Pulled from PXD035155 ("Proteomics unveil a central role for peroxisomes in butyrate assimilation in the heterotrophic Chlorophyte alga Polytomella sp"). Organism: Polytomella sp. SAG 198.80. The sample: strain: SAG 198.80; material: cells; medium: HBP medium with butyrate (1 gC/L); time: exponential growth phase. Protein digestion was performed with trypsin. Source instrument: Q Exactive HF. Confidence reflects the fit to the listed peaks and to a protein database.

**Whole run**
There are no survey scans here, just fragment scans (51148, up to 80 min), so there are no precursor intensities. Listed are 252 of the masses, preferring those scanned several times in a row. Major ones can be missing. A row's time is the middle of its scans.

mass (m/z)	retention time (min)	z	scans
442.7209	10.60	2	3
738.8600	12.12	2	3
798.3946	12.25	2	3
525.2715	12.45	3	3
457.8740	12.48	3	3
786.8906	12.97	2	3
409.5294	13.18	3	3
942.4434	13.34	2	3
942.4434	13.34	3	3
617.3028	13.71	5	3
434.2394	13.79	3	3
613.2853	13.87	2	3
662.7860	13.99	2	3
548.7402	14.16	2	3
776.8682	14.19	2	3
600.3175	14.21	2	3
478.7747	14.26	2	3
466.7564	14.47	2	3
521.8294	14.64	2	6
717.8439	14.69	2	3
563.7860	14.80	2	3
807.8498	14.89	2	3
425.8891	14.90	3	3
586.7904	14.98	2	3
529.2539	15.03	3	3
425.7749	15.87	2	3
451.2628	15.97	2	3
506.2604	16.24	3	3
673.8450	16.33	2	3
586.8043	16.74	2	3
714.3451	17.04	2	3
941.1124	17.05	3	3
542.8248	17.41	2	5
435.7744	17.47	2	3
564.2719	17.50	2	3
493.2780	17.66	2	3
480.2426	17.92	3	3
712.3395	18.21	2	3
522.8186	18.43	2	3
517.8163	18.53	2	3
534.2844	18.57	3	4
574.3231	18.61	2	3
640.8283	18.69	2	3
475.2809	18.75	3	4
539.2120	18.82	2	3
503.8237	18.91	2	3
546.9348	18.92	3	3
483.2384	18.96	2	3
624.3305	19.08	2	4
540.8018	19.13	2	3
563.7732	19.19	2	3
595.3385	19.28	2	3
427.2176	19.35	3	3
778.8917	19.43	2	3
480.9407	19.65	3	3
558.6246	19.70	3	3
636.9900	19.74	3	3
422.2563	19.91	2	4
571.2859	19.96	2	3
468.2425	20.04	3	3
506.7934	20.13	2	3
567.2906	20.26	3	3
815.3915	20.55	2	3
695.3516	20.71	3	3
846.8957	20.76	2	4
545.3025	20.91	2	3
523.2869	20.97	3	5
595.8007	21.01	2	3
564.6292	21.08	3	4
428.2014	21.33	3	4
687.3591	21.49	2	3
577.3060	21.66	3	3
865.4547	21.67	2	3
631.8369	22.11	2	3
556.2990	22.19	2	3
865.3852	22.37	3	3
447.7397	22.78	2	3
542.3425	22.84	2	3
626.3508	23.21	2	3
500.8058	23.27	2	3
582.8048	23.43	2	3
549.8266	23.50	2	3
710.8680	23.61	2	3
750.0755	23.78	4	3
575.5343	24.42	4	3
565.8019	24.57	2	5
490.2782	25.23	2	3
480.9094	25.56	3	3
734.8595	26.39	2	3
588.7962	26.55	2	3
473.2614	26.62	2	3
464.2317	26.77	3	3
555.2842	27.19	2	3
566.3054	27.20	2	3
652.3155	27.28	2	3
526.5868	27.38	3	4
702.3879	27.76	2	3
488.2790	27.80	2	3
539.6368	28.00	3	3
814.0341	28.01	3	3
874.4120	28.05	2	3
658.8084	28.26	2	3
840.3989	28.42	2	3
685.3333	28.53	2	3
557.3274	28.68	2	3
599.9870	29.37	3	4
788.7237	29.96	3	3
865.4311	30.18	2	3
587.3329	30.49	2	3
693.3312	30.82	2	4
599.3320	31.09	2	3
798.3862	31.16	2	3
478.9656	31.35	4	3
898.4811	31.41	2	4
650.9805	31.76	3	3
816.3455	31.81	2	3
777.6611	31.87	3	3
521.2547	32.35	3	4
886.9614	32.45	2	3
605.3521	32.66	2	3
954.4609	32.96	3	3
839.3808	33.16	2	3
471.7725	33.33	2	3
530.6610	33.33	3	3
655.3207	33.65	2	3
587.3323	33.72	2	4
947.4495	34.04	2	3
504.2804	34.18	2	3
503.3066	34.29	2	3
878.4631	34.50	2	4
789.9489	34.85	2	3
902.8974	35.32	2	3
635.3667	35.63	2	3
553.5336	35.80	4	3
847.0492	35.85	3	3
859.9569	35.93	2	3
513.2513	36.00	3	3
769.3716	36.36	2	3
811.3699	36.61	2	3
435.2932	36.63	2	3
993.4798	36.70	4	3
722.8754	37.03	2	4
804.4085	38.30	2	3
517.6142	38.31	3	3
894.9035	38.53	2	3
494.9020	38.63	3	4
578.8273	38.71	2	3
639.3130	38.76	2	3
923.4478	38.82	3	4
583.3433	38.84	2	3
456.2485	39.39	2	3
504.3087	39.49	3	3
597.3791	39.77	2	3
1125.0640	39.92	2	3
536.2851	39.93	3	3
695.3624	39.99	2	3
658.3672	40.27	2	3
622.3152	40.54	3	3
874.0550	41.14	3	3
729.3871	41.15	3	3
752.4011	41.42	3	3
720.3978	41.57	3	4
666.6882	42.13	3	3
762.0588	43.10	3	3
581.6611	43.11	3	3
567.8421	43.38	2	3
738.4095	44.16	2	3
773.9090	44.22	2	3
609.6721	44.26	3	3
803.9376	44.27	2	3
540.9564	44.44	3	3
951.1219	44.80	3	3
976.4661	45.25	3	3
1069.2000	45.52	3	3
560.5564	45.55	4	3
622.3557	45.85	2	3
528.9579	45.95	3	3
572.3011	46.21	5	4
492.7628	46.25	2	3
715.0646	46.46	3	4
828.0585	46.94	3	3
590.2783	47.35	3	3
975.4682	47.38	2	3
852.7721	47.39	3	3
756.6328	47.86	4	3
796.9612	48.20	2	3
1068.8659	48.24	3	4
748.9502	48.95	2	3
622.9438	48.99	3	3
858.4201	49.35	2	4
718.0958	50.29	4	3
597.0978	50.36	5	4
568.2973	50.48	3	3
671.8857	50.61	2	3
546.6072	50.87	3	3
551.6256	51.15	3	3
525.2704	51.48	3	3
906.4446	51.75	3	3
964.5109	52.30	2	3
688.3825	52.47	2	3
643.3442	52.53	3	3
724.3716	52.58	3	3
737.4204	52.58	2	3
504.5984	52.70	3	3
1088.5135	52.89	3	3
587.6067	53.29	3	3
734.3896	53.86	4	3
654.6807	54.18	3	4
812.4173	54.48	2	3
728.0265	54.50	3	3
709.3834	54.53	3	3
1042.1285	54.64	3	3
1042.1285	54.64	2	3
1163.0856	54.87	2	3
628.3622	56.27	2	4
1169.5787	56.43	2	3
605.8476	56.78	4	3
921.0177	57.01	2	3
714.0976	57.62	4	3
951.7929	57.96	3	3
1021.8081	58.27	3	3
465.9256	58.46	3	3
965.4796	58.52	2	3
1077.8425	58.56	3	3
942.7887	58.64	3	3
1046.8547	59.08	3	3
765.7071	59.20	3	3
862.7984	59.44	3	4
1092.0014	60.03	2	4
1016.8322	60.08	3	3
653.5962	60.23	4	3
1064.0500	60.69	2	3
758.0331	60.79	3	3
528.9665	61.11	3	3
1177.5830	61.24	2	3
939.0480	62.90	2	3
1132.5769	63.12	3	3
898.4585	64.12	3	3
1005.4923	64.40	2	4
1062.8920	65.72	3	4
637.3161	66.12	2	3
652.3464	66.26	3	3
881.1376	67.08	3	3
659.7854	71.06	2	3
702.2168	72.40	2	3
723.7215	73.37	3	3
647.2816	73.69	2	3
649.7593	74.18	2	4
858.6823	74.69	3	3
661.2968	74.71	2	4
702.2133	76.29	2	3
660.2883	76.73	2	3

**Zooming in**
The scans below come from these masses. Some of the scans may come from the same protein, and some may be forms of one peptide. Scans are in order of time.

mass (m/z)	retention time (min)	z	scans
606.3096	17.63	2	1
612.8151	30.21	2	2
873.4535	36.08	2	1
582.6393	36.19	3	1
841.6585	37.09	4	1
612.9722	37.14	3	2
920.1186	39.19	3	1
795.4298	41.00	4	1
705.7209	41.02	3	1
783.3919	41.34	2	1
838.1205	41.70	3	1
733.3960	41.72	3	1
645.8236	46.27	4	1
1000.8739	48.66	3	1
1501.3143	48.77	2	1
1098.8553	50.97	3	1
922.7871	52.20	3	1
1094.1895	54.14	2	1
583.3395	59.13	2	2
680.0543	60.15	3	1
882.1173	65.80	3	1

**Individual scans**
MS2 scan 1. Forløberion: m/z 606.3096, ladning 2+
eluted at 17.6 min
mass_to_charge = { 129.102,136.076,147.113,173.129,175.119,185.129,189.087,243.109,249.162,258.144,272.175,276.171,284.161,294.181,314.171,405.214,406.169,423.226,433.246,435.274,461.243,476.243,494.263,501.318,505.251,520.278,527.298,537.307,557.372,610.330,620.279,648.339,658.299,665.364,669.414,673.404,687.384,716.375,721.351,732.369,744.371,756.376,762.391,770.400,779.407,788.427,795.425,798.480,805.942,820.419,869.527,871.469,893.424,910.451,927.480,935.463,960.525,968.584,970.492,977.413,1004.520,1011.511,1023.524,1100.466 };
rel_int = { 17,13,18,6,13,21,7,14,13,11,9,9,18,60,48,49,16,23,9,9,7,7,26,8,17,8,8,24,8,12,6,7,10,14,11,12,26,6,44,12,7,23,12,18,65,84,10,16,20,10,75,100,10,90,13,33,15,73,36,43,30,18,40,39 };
Assigned peaks: 147.113: y(1) +K | 537.307: y(4) +YVQ | 665.364: y(5) +Q | 779.407: y(6) +N | 910.451: y(7) +M | 1023.524: y(8) +L | 189.087: b(2) +TS | 129.102: y(1)-H2O | 258.144: y(2)-NH3 | 520.278: y(4)-NH3 | 648.339: y(5)-NH3 | 893.424: y(7)-NH3 | 284.161: b(3)-H2O | 136.076: imm Y
Call: TSLMNQYVQK, near certain

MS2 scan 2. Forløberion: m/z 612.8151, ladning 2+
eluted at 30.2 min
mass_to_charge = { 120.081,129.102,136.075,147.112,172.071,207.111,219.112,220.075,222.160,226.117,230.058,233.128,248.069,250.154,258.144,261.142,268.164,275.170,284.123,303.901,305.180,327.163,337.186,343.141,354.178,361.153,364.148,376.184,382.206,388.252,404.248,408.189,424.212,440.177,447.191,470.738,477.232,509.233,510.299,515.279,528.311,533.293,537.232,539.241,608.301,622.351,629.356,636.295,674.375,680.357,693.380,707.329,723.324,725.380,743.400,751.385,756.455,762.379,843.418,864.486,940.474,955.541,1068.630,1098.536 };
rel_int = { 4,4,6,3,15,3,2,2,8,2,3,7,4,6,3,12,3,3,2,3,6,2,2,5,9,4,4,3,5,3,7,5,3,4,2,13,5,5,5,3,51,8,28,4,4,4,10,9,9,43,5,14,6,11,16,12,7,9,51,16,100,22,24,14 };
Assigned peaks: 147.112: y(1) +K | 305.180: y(3) +SA | 404.248: y(4) +V | 533.293: y(5) +E | 680.357: y(6) +F | 843.418: y(7) +Y | 940.474: y(8) +P | 470.738: y(8)++ | 172.071: b(2) +GN | 382.206: b(4) +LP | 129.102: y(1)-H2O | 515.279: y(5)-H2O | 258.144: y(5)-H2O++ | 376.184: internal-FEV | 408.189: internal-PYF | 440.177: internal-YFE | 537.232: internal-PYFE | 636.295: internal-PYFEV | 120.081: imm F | 136.075: imm Y
Call: GNLPYFEVSAK, near certain

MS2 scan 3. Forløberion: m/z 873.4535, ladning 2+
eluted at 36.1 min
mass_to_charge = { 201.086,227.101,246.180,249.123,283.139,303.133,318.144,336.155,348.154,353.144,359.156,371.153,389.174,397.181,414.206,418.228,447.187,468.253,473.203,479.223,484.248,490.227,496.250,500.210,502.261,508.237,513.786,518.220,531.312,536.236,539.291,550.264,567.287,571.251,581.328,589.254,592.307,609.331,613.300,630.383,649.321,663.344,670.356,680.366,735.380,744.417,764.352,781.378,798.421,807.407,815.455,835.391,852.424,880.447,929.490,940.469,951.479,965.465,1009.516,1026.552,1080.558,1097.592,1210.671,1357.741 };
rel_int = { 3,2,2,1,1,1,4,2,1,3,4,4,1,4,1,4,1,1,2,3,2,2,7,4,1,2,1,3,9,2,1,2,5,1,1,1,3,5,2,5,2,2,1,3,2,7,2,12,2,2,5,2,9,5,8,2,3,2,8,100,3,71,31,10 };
Assigned peaks: 246.180: y(2) +VK | 418.228: y(4) +GD | 531.312: y(5) +L | 630.383: y(6) +V | 744.417: y(7) +N | 815.455: y(8) +A | 929.490: y(9) +N | 1026.552: y(10) +P | 513.786: y(10)++ | 1097.592: y(11) +A | 1210.671: y(12) +I | 1357.741: y(13) +F | 201.086: b(2) +AE | 389.174: b(4) +ST | 536.236: b(5) +F | 649.321: b(6) +I | 798.421: y(8)-NH3 | 1009.516: y(10)-NH3 | 1080.558: y(11)-NH3 | 371.153: b(4)-H2O | 518.220: b(5)-H2O | 508.237: a(5) | 249.123: internal-TF | 283.139: internal-APN | 318.144: internal-STF-H2O | 336.155: internal-STF | 397.181: internal-PNAN | 496.250: internal-PNANV | 609.331: internal-PNANVL
Call: AESTFIAPNANVLGDVK, near certain

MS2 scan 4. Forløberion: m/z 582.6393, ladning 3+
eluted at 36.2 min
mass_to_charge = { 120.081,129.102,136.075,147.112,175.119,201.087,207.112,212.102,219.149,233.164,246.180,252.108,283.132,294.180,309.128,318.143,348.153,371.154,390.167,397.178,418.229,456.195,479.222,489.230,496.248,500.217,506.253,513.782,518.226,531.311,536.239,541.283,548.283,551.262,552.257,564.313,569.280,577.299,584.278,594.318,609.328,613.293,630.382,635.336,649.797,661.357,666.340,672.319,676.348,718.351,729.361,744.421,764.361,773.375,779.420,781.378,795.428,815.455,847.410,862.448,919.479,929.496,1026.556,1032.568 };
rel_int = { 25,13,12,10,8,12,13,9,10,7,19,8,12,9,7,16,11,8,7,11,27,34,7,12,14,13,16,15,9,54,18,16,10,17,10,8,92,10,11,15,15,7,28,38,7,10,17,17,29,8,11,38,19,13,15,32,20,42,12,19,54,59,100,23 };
The same neutral mass as scan 3, at another charge and at about the same time. The peaks in common include scan 3's y(4), y(5), y(6), y(7), y(8), y(9), y(10) and y(10)++.
Assigned peaks: 147.112: y(1) +K | 246.180: y(2) +V | 418.229: y(4) +GD | 531.311: y(5) +L | 630.382: y(6) +V | 744.421: y(7) +N | 815.455: y(8) +A | 929.496: y(9) +N | 1026.556: y(10) +P | 513.782: y(10)++ | 201.087: b(2) +AE | 536.239: b(5) +STF | 129.102: y(1)-H2O | 371.154: b(4)-H2O | 518.226: b(5)-H2O | 496.248: internal-PNANV | 120.081: imm F
Call: AESTFIAPNANVLGDVK, near certain

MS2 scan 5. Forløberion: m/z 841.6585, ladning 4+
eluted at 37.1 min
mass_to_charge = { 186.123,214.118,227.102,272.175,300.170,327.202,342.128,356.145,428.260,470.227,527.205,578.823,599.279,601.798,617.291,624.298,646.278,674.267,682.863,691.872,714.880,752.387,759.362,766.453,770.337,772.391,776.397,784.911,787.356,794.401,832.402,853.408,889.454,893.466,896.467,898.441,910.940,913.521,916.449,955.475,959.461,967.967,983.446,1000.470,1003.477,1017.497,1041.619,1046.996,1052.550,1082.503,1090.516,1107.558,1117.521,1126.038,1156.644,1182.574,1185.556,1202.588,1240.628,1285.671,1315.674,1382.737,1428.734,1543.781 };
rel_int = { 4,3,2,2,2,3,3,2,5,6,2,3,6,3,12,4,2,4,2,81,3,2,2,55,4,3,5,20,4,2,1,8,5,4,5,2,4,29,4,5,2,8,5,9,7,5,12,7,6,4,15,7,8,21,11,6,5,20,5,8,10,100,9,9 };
Assigned peaks: 624.298: y(5) | 752.387: y(6) +K | 889.454: y(7) +H | 1017.497: y(8) +Q | 1202.588: y(10) +GQ | 601.798: y(10)++ | 1315.674: y(11) +L | 1428.734: y(12) +L | 714.880: y(12)++ | 1543.781: y(13) +D | 772.391: y(13)++ | 910.940: y(15)++ +NY | 967.967: y(16)++ +N | 1003.477: y(17)++ +A | 1046.996: y(18)++ +S | 1090.516: y(19)++ +S | 1126.038: y(20)++ +A | 1182.574: y(21)++ +I | 214.118: b(2) +NV | 327.202: b(3) +L | 853.408: b(8) | 1000.470: b(9) +F | 1185.556: y(10)-NH3 | 959.461: y(16)-NH3++ | 1117.521: y(20)-NH3++ | 983.446: b(9)-NH3 | 186.123: a(2) | 356.145: internal-PEE | 527.205: internal-PEENG
Call: NVLPEENGFIASSANNYDLLGQQHKFENSK, near certain

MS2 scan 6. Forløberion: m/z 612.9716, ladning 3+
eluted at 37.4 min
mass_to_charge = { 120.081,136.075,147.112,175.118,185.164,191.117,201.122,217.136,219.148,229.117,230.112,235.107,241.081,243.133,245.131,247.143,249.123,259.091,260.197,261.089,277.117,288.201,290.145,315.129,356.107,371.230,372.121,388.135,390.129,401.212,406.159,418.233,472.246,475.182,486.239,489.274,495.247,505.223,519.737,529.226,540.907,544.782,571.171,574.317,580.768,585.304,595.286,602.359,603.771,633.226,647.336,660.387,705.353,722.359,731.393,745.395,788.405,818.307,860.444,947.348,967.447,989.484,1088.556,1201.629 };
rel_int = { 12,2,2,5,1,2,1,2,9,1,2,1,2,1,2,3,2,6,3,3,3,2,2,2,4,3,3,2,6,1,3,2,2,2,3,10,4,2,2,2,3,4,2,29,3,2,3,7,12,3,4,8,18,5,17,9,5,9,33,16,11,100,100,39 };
Assigned peaks: 175.118: y(1) +R | 290.145: y(2) +D | 418.233: y(3) +K | 489.274: y(4) +A | 602.359: y(5) +I | 731.393: y(6) +E | 860.444: y(7) +E | 989.484: y(8) +E | 495.247: y(8)++ | 1088.556: y(9) +V | 544.782: y(9)++ | 1201.629: y(10) +L | 247.143: b(2) +VF | 505.223: b(4) +EE | 401.212: y(3)-NH3 | 472.246: y(4)-NH3 | 486.239: y(8)-H2O++ | 722.359: y(12)-H2O++ | 219.148: a(2) | 201.122: internal-VE-CO | 217.136: internal-ML-CO | 229.117: internal-VE | 241.081: internal-EE-H2O | 243.133: internal-EI | 245.131: internal-ML | 249.123: internal-FE-CO | 259.091: internal-EE | 261.089: internal-EM | 277.117: internal-FE | 372.121: internal-EEM-H2O | 388.135: internal-EEE | 390.129: internal-EEM | 406.159: internal-FEE | 120.081: imm F
Call: VFEEMLVEEEIAKDR, near certain

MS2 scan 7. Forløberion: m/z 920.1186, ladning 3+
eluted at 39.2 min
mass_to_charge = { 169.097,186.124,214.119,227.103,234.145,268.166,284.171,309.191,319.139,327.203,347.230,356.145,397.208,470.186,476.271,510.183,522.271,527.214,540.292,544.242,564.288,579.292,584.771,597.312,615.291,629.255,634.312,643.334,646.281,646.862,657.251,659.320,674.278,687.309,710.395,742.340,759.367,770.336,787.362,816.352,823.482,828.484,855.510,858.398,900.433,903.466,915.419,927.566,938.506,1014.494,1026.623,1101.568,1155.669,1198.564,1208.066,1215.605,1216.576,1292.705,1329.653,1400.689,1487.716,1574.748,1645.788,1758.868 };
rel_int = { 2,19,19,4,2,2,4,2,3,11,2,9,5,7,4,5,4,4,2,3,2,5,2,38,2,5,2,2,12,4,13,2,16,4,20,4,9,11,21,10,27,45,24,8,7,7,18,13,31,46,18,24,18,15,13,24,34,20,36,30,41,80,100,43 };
Against scan 5, this peptide measures about 605.27 Da lighter. Shared peaks include that scan's b(2) and b(3). Shifted by that mass: that scan's y(10) to 597.312 (y(5) here), y(11) to 710.395 (y(6) here), y(12) to 823.482 (y(7) here), y(13) to 938.506 (y(8) here).
Assigned peaks: 284.171: y(2) +HK | 540.292: y(4) +QQ | 597.312: y(5) +G | 710.395: y(6) +L | 823.482: y(7) +L | 938.506: y(8) +D | 1101.568: y(9) +Y | 1215.605: y(10) +N | 1329.653: y(11) +N | 1400.689: y(12) +A | 1487.716: y(13) +S | 1574.748: y(14) +S | 1645.788: y(15) +A | 1758.868: y(16) +I | 1216.576: y(22)++ | 214.119: b(2) +NV | 327.203: b(3) +L | 1208.066: y(22)-NH3++ | 309.191: b(3)-H2O | 186.124: a(2) | 227.103: internal-PE | 319.139: internal-NGF | 356.145: internal-PEE | 470.186: internal-PEEN | 674.278: internal-PEENGF
Call: NVLPEENGFIASSANNYDLLGQQHK, near certain

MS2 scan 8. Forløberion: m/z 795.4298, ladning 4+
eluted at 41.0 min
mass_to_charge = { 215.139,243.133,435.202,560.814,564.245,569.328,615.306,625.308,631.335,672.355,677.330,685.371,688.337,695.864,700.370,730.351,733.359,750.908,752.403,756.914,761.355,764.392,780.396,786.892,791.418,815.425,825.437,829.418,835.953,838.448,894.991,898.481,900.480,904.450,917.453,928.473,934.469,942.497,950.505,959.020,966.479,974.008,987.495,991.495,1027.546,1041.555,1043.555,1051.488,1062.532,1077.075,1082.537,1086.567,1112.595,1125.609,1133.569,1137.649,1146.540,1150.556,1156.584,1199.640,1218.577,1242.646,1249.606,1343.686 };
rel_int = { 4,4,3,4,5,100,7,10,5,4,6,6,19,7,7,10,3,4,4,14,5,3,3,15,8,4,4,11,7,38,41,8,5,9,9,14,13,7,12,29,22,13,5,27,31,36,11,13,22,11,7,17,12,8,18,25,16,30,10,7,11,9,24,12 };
Assigned peaks: 1137.649: y(10) | 569.328: y(10)++ | 700.370: y(12)++ +FD | 756.914: y(13)++ +I | 838.448: y(14)++ +Y | 894.991: y(15)++ +L | 959.020: y(16)++ +Q | 1027.546: y(17)++ +H | 685.371: y(17)+++ | 1077.075: y(18)++ +V | 1112.595: y(19)++ +A | 243.133: b(2) +EL | 1125.609: b(10) | 695.864: b(12)++ +HQ | 752.403: b(13)++ +L | 560.814: y(10)-NH3++ | 950.505: y(16)-NH3++ | 825.437: b(14)-NH3++ | 215.139: a(2)
Call: ELLEDKNLAVHQLYIFDPQTQLAARPR, very likely

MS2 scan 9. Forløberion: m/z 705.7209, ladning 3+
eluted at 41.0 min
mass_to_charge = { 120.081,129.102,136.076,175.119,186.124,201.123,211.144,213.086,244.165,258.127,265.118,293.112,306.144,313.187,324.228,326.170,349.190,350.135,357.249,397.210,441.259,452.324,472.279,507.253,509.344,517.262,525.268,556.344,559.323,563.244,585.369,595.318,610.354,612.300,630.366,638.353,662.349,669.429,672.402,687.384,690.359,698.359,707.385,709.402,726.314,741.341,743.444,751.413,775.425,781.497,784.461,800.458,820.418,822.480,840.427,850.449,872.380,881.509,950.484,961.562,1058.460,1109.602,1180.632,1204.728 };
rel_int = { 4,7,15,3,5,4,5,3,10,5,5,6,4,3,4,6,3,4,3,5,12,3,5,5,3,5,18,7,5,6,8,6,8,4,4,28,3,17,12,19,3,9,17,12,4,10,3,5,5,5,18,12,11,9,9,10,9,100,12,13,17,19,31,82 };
Assigned peaks: 244.165: y(2) +PK | 357.249: y(3) +L | 556.344: y(5) +AQ | 669.429: y(6) +L | 784.461: y(7) +D | 881.509: y(8) +P | 441.259: y(8)++ | 1204.728: y(11) +PLI | 306.144: b(3) +AAY | 563.244: b(6) +EGA | 726.314: b(7) +Y | 129.102: y(1)-H2O | 313.187: internal-LAQ | 324.228: internal-PLI | 326.170: internal-IPD | 349.190: internal-YGK | 350.135: internal-YEG | 397.210: internal-PDLA | 452.324: internal-KPLI | 525.268: internal-PDLAQ | 638.353: internal-PDLAQL | 136.076: imm Y
Call: AAYEGAYGKPLIPDLAQLPK, near certain

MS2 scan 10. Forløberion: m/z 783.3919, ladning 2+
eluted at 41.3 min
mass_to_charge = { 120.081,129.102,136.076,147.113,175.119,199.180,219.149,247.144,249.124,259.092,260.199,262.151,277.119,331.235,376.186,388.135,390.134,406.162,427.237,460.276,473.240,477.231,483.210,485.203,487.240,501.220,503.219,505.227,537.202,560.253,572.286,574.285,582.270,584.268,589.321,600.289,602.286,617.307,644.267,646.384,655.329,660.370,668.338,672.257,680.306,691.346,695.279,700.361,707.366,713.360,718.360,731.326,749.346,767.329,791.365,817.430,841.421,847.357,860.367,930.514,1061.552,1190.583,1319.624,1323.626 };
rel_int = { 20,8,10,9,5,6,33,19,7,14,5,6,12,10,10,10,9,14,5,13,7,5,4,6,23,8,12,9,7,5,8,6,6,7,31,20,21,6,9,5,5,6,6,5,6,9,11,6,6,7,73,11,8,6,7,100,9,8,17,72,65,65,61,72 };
Against scan 6, this peptide measures about 271.12 Da lighter. Recurring here: scan 6's b(2) and b(4). Shifted by that mass: that scan's y(3) to 147.113 (y(1) here), y(5) to 331.235 (y(3) here), y(6) to 460.276 (y(4) here), y(7) to 589.321 (y(5) here), y(8) to 718.360 (y(6) here).
Assigned peaks: 147.113: y(1) +K | 331.235: y(3) +IA | 460.276: y(4) +E | 589.321: y(5) +E | 718.360: y(6) +E | 817.430: y(7) +V | 930.514: y(8) +L | 1061.552: y(9) +M | 1190.583: y(10) +E | 1319.624: y(11) +E | 247.144: b(2) +VF | 376.186: b(3) +E | 505.227: b(4) +E | 749.346: b(6) +ML | 129.102: y(1)-H2O | 572.286: y(5)-NH3 | 700.361: y(6)-H2O | 219.149: a(2) | 477.231: a(4) | 249.124: internal-FE-CO | 259.092: internal-EE | 277.119: internal-FE | 388.135: internal-EEE | 390.134: internal-EEM | 406.162: internal-FEE | 473.240: internal-EMLV | 501.220: internal-EEEI | 503.219: internal-EEML | 537.202: internal-FEEM | 120.081: imm F
Call: VFEEMLVEEEIAK, near certain

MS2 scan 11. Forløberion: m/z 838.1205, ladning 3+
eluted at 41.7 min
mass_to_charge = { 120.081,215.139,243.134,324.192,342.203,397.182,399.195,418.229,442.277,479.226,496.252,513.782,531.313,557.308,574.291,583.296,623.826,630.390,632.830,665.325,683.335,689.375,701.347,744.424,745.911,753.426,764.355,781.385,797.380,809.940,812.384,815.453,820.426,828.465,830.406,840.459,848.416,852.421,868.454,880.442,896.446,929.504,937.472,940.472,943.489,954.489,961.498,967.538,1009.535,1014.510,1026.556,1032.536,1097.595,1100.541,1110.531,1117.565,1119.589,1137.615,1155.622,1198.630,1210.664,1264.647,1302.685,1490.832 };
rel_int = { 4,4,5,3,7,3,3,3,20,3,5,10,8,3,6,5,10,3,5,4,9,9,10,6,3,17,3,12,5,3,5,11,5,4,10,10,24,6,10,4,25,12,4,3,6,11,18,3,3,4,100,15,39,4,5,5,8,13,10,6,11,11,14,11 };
Compared with scan 4, the neutral mass is about 766.44 Da heavier. Recurring here: scan 4's y(4), y(5), y(7), y(8), y(9), y(10) and y(10)++. Moved by the same mass: scan 4's b(2) to 967.538 (b(9) here), b(5) to 1302.685 (b(12) here).
Assigned peaks: 418.229: y(4) | 531.313: y(5) +L | 744.424: y(7) +NV | 815.453: y(8) +A | 929.504: y(9) +N | 1026.556: y(10) +P | 513.782: y(10)++ | 1097.595: y(11) +A | 243.134: b(2) +EI | 342.203: b(3) +V | 967.538: b(9) | 1155.622: b(11) +ST | 1302.685: b(12) +F | 1009.535: y(10)-NH3 | 324.192: b(3)-H2O | 1137.615: b(11)-H2O | 840.459: b(16)-H2O++ | 215.139: a(2) | 397.182: internal-PNAN | 399.195: internal-NANV | 496.252: internal-PNANV | 120.081: imm F
Call: EIVLPSKAESTFIAPNANVLGDVK, very likely

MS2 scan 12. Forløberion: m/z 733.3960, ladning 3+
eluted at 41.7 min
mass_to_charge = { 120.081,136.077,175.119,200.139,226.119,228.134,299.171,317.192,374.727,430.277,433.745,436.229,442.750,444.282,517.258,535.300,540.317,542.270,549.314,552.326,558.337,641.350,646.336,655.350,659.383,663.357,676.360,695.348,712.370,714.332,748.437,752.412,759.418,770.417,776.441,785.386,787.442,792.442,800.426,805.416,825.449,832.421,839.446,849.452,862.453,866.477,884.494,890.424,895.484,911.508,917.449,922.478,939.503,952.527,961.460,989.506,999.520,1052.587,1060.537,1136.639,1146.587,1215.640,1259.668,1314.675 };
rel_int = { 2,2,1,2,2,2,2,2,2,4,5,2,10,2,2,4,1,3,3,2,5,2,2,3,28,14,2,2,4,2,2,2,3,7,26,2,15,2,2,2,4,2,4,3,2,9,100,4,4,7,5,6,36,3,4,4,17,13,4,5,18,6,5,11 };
Assigned peaks: 175.119: y(1) +R | 317.192: y(3) +AA | 430.277: y(4) +L | 558.337: y(5) +Q | 659.383: y(6) +T | 787.442: y(7) +Q | 884.494: y(8) +P | 442.750: y(8)++ | 999.520: y(9) +D | 1146.587: y(10) +F | 1259.668: y(11) +I | 228.134: b(2) +NL | 299.171: b(3) +A | 535.300: b(5) +VH | 663.357: b(6) +Q | 776.441: b(7) +L | 939.503: b(8) +Y | 1052.587: b(9) +I | 1314.675: b(11) +FD | 866.477: y(8)-H2O | 433.745: y(8)-H2O++ | 646.336: b(6)-NH3 | 759.418: b(7)-NH3 | 922.478: b(8)-NH3 | 200.139: a(2) | 911.508: a(8) | 226.119: internal-PQ | 436.229: internal-AVHQ | 542.270: internal-HQLY | 120.081: imm F | 136.077: imm Y
Call: NLAVHQLYIFDPQTQLAAR, near certain

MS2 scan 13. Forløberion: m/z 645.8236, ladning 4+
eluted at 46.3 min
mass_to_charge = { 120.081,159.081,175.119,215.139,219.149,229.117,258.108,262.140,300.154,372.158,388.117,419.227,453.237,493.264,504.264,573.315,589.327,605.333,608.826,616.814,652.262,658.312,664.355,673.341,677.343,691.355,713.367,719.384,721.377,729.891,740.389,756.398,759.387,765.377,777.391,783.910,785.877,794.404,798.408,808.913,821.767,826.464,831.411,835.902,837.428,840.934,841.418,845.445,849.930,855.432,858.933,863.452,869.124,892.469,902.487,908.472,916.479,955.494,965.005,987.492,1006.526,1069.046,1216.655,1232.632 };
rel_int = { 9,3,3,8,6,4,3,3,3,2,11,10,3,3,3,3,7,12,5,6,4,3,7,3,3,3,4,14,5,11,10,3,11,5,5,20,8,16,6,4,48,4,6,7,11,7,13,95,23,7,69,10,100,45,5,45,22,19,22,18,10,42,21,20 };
Assigned peaks: 262.140: y(2) +DK | 504.264: y(4) +LE | 902.487: y(7) +REL | 573.315: y(9)++ +KD | 1216.655: y(10) +A | 608.826: y(10)++ | 729.891: y(12)++ +EI | 794.404: y(13)++ +E | 858.933: y(14)++ +E | 908.472: y(15)++ +V | 965.005: y(16)++ +L | 652.262: b(5) | 721.377: y(12)-NH3++ | 849.930: y(14)-H2O++ | 219.149: a(2) | 120.081: imm F
Call: VFEEM(+15.99)LVEEEIAKDRELLEDK, near certain

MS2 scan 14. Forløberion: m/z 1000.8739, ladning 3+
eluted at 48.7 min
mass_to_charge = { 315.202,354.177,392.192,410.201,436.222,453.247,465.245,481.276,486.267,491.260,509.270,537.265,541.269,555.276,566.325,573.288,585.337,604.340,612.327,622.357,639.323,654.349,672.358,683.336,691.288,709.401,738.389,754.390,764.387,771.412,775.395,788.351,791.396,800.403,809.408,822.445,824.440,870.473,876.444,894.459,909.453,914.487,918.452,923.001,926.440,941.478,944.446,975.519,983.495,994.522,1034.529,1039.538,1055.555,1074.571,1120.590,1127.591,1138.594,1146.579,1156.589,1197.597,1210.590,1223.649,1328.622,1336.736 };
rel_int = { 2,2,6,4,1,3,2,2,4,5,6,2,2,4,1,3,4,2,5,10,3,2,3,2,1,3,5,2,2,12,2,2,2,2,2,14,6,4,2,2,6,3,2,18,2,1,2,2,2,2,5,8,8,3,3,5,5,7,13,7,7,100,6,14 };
Assigned peaks: 315.202: y(3) +PAK | 486.267: y(5) +GN | 585.337: y(6) +V | 771.412: y(7) +W | 870.473: y(8) +V | 1055.555: y(10) +GQ | 1223.649: y(12) +PA | 612.327: y(12)++ | 1336.736: y(13) +I | 923.001: y(18)++ | 573.288: b(6) | 672.358: b(7) +V | 800.403: b(9) +GA | 754.390: y(7)-NH3 | 491.260: y(9)-NH3++ | 914.487: y(18)-NH3++ | 555.276: b(6)-H2O | 654.349: b(7)-H2O | 926.440: b(11)-H2O | 1039.538: b(12)-H2O | 1138.594: b(13)-H2O | 354.177: internal-PAGQ | 410.201: internal-PPNT | 453.247: internal-PAGQV | 509.270: internal-PPNTV | 622.357: internal-PPNTVI | 639.323: internal-PAGQVW
Call: VESGSIVGAGSIVPPNTVIPAGQVWVGNPAK, very likely

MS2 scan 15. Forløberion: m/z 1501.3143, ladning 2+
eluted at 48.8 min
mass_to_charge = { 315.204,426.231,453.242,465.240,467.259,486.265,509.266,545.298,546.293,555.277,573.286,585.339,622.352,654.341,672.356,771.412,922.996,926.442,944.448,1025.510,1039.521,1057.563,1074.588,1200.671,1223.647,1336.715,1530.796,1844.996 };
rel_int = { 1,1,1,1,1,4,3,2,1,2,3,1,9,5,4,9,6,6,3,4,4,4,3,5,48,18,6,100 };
Assigned peaks: 315.204: y(3) +PAK | 486.265: y(5) +GN | 585.339: y(6) +V | 771.412: y(7) +W | 1223.647: y(12) | 1336.715: y(13) +I | 1844.996: y(18) | 922.996: y(18)++ | 573.286: b(6) | 672.356: b(7) +V | 1057.563: b(12) | 555.277: b(6)-H2O | 654.341: b(7)-H2O | 926.442: b(11)-H2O | 1039.521: b(12)-H2O | 453.242: internal-PAGQV | 509.266: internal-PPNTV | 622.352: internal-PPNTVI
Call: VESGSIVGAGSIVPPNTVIPAGQVWVGNPAK at M+1, very likely

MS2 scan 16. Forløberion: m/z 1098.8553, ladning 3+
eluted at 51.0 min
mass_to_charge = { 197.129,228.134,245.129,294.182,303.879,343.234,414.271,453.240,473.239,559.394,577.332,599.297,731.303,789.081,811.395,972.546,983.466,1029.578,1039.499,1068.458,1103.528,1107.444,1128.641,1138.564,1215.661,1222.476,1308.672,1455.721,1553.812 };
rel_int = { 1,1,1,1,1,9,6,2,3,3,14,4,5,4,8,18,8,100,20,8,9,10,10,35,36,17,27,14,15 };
Assigned peaks: 343.234: y(3) +PVK | 414.271: y(4) +A | 577.332: y(5) +Y | 972.546: y(9) | 1029.578: y(10) +G | 1128.641: y(11) +V | 1215.661: y(12) +S | 1455.721: y(14)-NH3 | 197.129: internal-PV | 228.134: internal-NL
Call: SAGQGMDELGSLM(+15.99)LGNGGMQESVGPNLAYAPVK, long shot / SAGQGM(+15.99)DELGSLMLGNGGMQESVGPNLAYAPVK, long shot / SAGQGMDELGSLMLGNGGM(+15.99)QESVGPNLAYAPVK, long shot
The site of the modification is ambiguous.

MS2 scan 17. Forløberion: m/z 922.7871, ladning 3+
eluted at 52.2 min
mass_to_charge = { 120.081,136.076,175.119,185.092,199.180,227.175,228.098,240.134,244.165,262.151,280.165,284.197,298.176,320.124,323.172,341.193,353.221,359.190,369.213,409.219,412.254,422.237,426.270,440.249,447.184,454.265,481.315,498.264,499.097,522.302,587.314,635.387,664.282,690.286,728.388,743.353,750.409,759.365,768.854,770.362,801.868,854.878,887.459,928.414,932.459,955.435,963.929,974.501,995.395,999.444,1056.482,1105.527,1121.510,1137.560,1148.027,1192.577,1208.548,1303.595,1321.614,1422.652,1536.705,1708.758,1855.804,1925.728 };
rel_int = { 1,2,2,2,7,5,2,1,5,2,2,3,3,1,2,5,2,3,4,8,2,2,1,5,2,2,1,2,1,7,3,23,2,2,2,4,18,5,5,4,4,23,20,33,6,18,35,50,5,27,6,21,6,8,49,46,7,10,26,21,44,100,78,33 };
Assigned peaks: 175.119: y(1) +R | 262.151: y(2) +S | 409.219: y(3) +F | 522.302: y(4) +L | 635.387: y(5) +L | 750.409: y(6) +D | 887.459: y(7) +H | 974.501: y(8) +S | 1105.527: y(9) +M | 1192.577: y(10) +S | 1321.614: y(11) +E | 1422.652: y(12) +T | 1536.705: y(13) +N | 768.854: y(13)++ | 1708.758: y(15) +GD | 854.878: y(15)++ | 1855.804: y(16) +F | 928.414: y(16)++ | 963.929: y(17)++ +A | 999.444: y(18)++ +A | 1148.027: y(21)++ +PSL | 227.175: b(2) +LL | 284.197: b(3) +G | 1303.595: y(11)-H2O | 955.435: y(17)-NH3++ | 353.221: b(4)-H2O | 454.265: b(5)-H2O | 199.180: a(2) | 185.092: internal-PS | 280.165: internal-PSL-H2O | 298.176: internal-PSL | 320.124: internal-FGD | 359.190: internal-LGST | 369.213: internal-PSLA | 440.249: internal-PSLAA | 587.314: internal-PSLAAF | 120.081: imm F
Call: LLGSTPSLAAFGDNTESMSHDLLFSR, near certain

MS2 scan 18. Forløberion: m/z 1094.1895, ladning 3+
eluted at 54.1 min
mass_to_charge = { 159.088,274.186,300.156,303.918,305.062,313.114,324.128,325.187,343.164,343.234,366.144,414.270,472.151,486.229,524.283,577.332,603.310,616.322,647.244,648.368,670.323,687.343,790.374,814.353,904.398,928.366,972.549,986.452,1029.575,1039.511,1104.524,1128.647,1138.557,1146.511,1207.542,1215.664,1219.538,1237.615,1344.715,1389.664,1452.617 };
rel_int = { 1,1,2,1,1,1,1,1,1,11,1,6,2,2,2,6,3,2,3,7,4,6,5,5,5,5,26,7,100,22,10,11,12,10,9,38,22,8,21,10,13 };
Assigned peaks: 343.234: y(3) +PVK | 414.270: y(4) +A | 577.332: y(5) +Y | 648.368: y(6) +A | 972.549: y(9) +PNL | 1029.575: y(10) +G | 1128.647: y(11) +V | 1215.664: y(12) +S | 1344.715: y(13) +E | 647.244: b(7) | 1146.511: b(12) | 300.156: internal-ELG | 325.187: internal-PNL
Call: SAGQGMDELGSLMLGNGGMQESVGPNLAYAPVK at M+2, likely / SAGQGMDELGSLMLGN(+0.98)GGMQESVGPNLAYAPVK at M+1, long shot
The 1 Da shift has two readings: isotope or deamidation.

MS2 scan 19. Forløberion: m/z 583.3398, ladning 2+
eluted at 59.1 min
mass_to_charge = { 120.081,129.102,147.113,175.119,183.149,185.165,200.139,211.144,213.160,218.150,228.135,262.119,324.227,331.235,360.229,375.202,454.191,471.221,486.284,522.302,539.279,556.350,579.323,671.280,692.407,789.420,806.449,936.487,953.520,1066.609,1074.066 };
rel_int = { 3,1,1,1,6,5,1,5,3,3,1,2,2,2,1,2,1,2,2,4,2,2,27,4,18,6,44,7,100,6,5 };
Assigned peaks: 175.119: y(1) +R | 522.302: y(4) +SLF | 579.323: y(5) +G | 692.407: y(6) +L | 806.449: y(7) +N | 953.520: y(8) +F | 1066.609: y(9) +L | 213.160: b(2) +VL | 360.229: b(3) +F | 789.420: y(7)-NH3 | 936.487: y(8)-NH3 | 185.165: a(2) | 200.139: internal-NL-CO | 228.135: internal-NL | 262.119: internal-FN | 375.202: internal-LFN | 120.081: imm F
Call: VLFNLGSLFR, near certain

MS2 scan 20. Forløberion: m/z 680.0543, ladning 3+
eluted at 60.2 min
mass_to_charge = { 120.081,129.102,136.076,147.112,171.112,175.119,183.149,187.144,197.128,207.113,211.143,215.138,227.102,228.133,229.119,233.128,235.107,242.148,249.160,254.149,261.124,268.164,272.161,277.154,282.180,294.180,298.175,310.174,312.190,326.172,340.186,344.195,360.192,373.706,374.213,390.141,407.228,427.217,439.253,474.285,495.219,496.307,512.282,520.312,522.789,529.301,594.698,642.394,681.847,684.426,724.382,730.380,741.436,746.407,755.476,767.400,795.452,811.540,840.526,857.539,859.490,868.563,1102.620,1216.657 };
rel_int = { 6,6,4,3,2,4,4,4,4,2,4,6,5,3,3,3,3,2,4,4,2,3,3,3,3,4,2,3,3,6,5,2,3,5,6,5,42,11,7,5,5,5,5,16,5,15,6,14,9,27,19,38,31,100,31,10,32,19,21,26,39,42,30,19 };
Assigned peaks: 147.112: y(1) +K | 310.174: y(2) +Y | 407.228: y(3) +P | 520.312: y(4) +L | 746.407: y(6) +PE | 373.706: y(6)++ | 859.490: y(7) +I | 215.138: b(2) +IT | 129.102: y(1)-H2O | 197.128: b(2)-H2O | 298.175: b(3)-H2O | 724.382: b(7)-H2O | 187.144: a(2) | 228.133: internal-AGV | 242.148: internal-LAG | 282.180: internal-PLA | 294.180: internal-TPL-H2O | 312.190: internal-TPL | 326.172: internal-DPL | 340.186: internal-IPE | 427.217: internal-PLTD | 439.253: internal-VIPE | 136.076: imm Y
Call: ITTPLTDPLAGVIPELPYK, very likely

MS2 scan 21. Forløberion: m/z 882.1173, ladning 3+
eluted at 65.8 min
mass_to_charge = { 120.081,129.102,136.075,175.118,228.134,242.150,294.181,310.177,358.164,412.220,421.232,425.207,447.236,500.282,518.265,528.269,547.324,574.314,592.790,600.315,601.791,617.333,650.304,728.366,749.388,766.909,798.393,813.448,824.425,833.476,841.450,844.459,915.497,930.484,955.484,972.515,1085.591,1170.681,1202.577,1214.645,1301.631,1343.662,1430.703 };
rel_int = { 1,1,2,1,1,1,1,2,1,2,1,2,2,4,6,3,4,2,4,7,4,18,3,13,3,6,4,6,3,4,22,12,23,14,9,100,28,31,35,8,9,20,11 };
Assigned peaks: 175.118: y(1) +R | 518.265: y(5) | 617.333: y(6) +V | 844.459: y(8) +NI | 915.497: y(9) +A | 972.515: y(10) +G | 1085.591: y(11) +I | 1214.645: y(12) +E | 600.315: b(5) | 728.366: b(6) +Q | 841.450: b(7) +I | 421.232: b(7)++ | 1202.577: b(10) +MTE | 601.791: b(10)++ | 1301.631: b(11) +V | 1430.703: b(12) +E | 824.425: b(7)-NH3 | 412.220: b(7)-H2O++ | 528.269: b(9)-H2O++ | 592.790: b(10)-H2O++ | 228.134: internal-NI | 242.150: internal-LQ
Call: NRDTLQIMTEVEEIGANIVANASR, near certain

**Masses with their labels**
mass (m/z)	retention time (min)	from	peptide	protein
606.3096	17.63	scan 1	TSLMNQYVQK	Uncharacterized protein (A0A7S0VBD7)
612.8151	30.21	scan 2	GNLPYFEVSAK	Uncharacterized protein (A0A7S0VBD7)
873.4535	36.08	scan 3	AESTFIAPNANVLGDVK	Gamma carbonic anhydrase (A0A7S0YK00)
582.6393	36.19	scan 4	AESTFIAPNANVLGDVK	Gamma carbonic anhydrase (A0A7S0YK00)
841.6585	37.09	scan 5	NVLPEENGFIASSANNYDLLGQQHKFENSK	Gamma carbonic anhydrase (A0A7S0YK00)
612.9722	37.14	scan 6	VFEEMLVEEEIAKDR	Gamma carbonic anhydrase (A0A7S0YK00)
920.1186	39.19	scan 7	NVLPEENGFIASSANNYDLLGQQHK	Gamma carbonic anhydrase (A0A7S0YK00)
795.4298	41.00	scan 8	ELLEDKNLAVHQLYIFDPQTQLAARPR	Gamma carbonic anhydrase (A0A7S0YK00)
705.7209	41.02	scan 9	AAYEGAYGKPLIPDLAQLPK	Mitochondrial-processing peptidase subunit alpha (A0A7S0UQ24)
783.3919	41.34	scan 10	VFEEMLVEEEIAK	Gamma carbonic anhydrase (A0A7S0YK00)
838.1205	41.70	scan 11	EIVLPSKAESTFIAPNANVLGDVK	Gamma carbonic anhydrase (A0A7S0YK00)
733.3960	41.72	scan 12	NLAVHQLYIFDPQTQLAAR	Gamma carbonic anhydrase (A0A7S0YK00)
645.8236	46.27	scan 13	VFEEM(+15.99)LVEEEIAKDRELLEDK	Gamma carbonic anhydrase (A0A7S0YK00)
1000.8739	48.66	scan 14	VESGSIVGAGSIVPPNTVIPAGQVWVGNPAK	Gamma carbonic anhydrase (A0A7S0YK00)
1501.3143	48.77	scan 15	VESGSIVGAGSIVPPNTVIPAGQVWVGNPAK at M+1	Gamma carbonic anhydrase (A0A7S0YK00)
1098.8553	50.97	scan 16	SAGQGMDELGSLM(+15.99)LGNGGMQESVGPNLAYAPVK (only a guess)	Gamma carbonic anhydrase (A0A7S0YK00), if the peptide is right
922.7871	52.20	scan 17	LLGSTPSLAAFGDNTESMSHDLLFSR	Mitochondrial-processing peptidase subunit alpha (A0A7S0UQ24)
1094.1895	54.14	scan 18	SAGQGMDELGSLMLGNGGMQESVGPNLAYAPVK at M+2 (uncertain)	Gamma carbonic anhydrase (A0A7S0YK00)
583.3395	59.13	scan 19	VLFNLGSLFR	Gamma carbonic anhydrase (A0A7S0YK00)
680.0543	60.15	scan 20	ITTPLTDPLAGVIPELPYK	Mitochondrial-processing peptidase subunit alpha (A0A7S0UQ24)
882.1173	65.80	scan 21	NRDTLQIMTEVEEIGANIVANASR	Mitochondrial-processing peptidase subunit alpha (A0A7S0UQ24)

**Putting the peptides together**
- Scans 1 and 2: 2 peptides of Uncharacterized protein (PPAR00522_LOCUS17207, A0A7S0VBD7, Polytomella parva). These scans cover residues 21-30 and 149-159 of its 207 residues.
- Scans 3, 4, 5, 6, 7, 8, 10, 11, 12, 13, 14, 15, 18 and 19: 12 peptides of Gamma carbonic anhydrase (PPAR00522_LOCUS14646, A0A7S0YK00, Polytomella parva). These scans cover residues 27-69, 96-119, 204-234 and 238-309 of its 310 residues. Scan 16 may belong here too.
- Scans 9, 17, 20 and 21: 4 peptides of Mitochondrial-processing peptidase subunit alpha (PPAR00522_LOCUS2556, A0A7S0UQ24, Polytomella parva). These scans cover residues 41-59, 122-145, 208-227 and 465-490 of its 493 residues.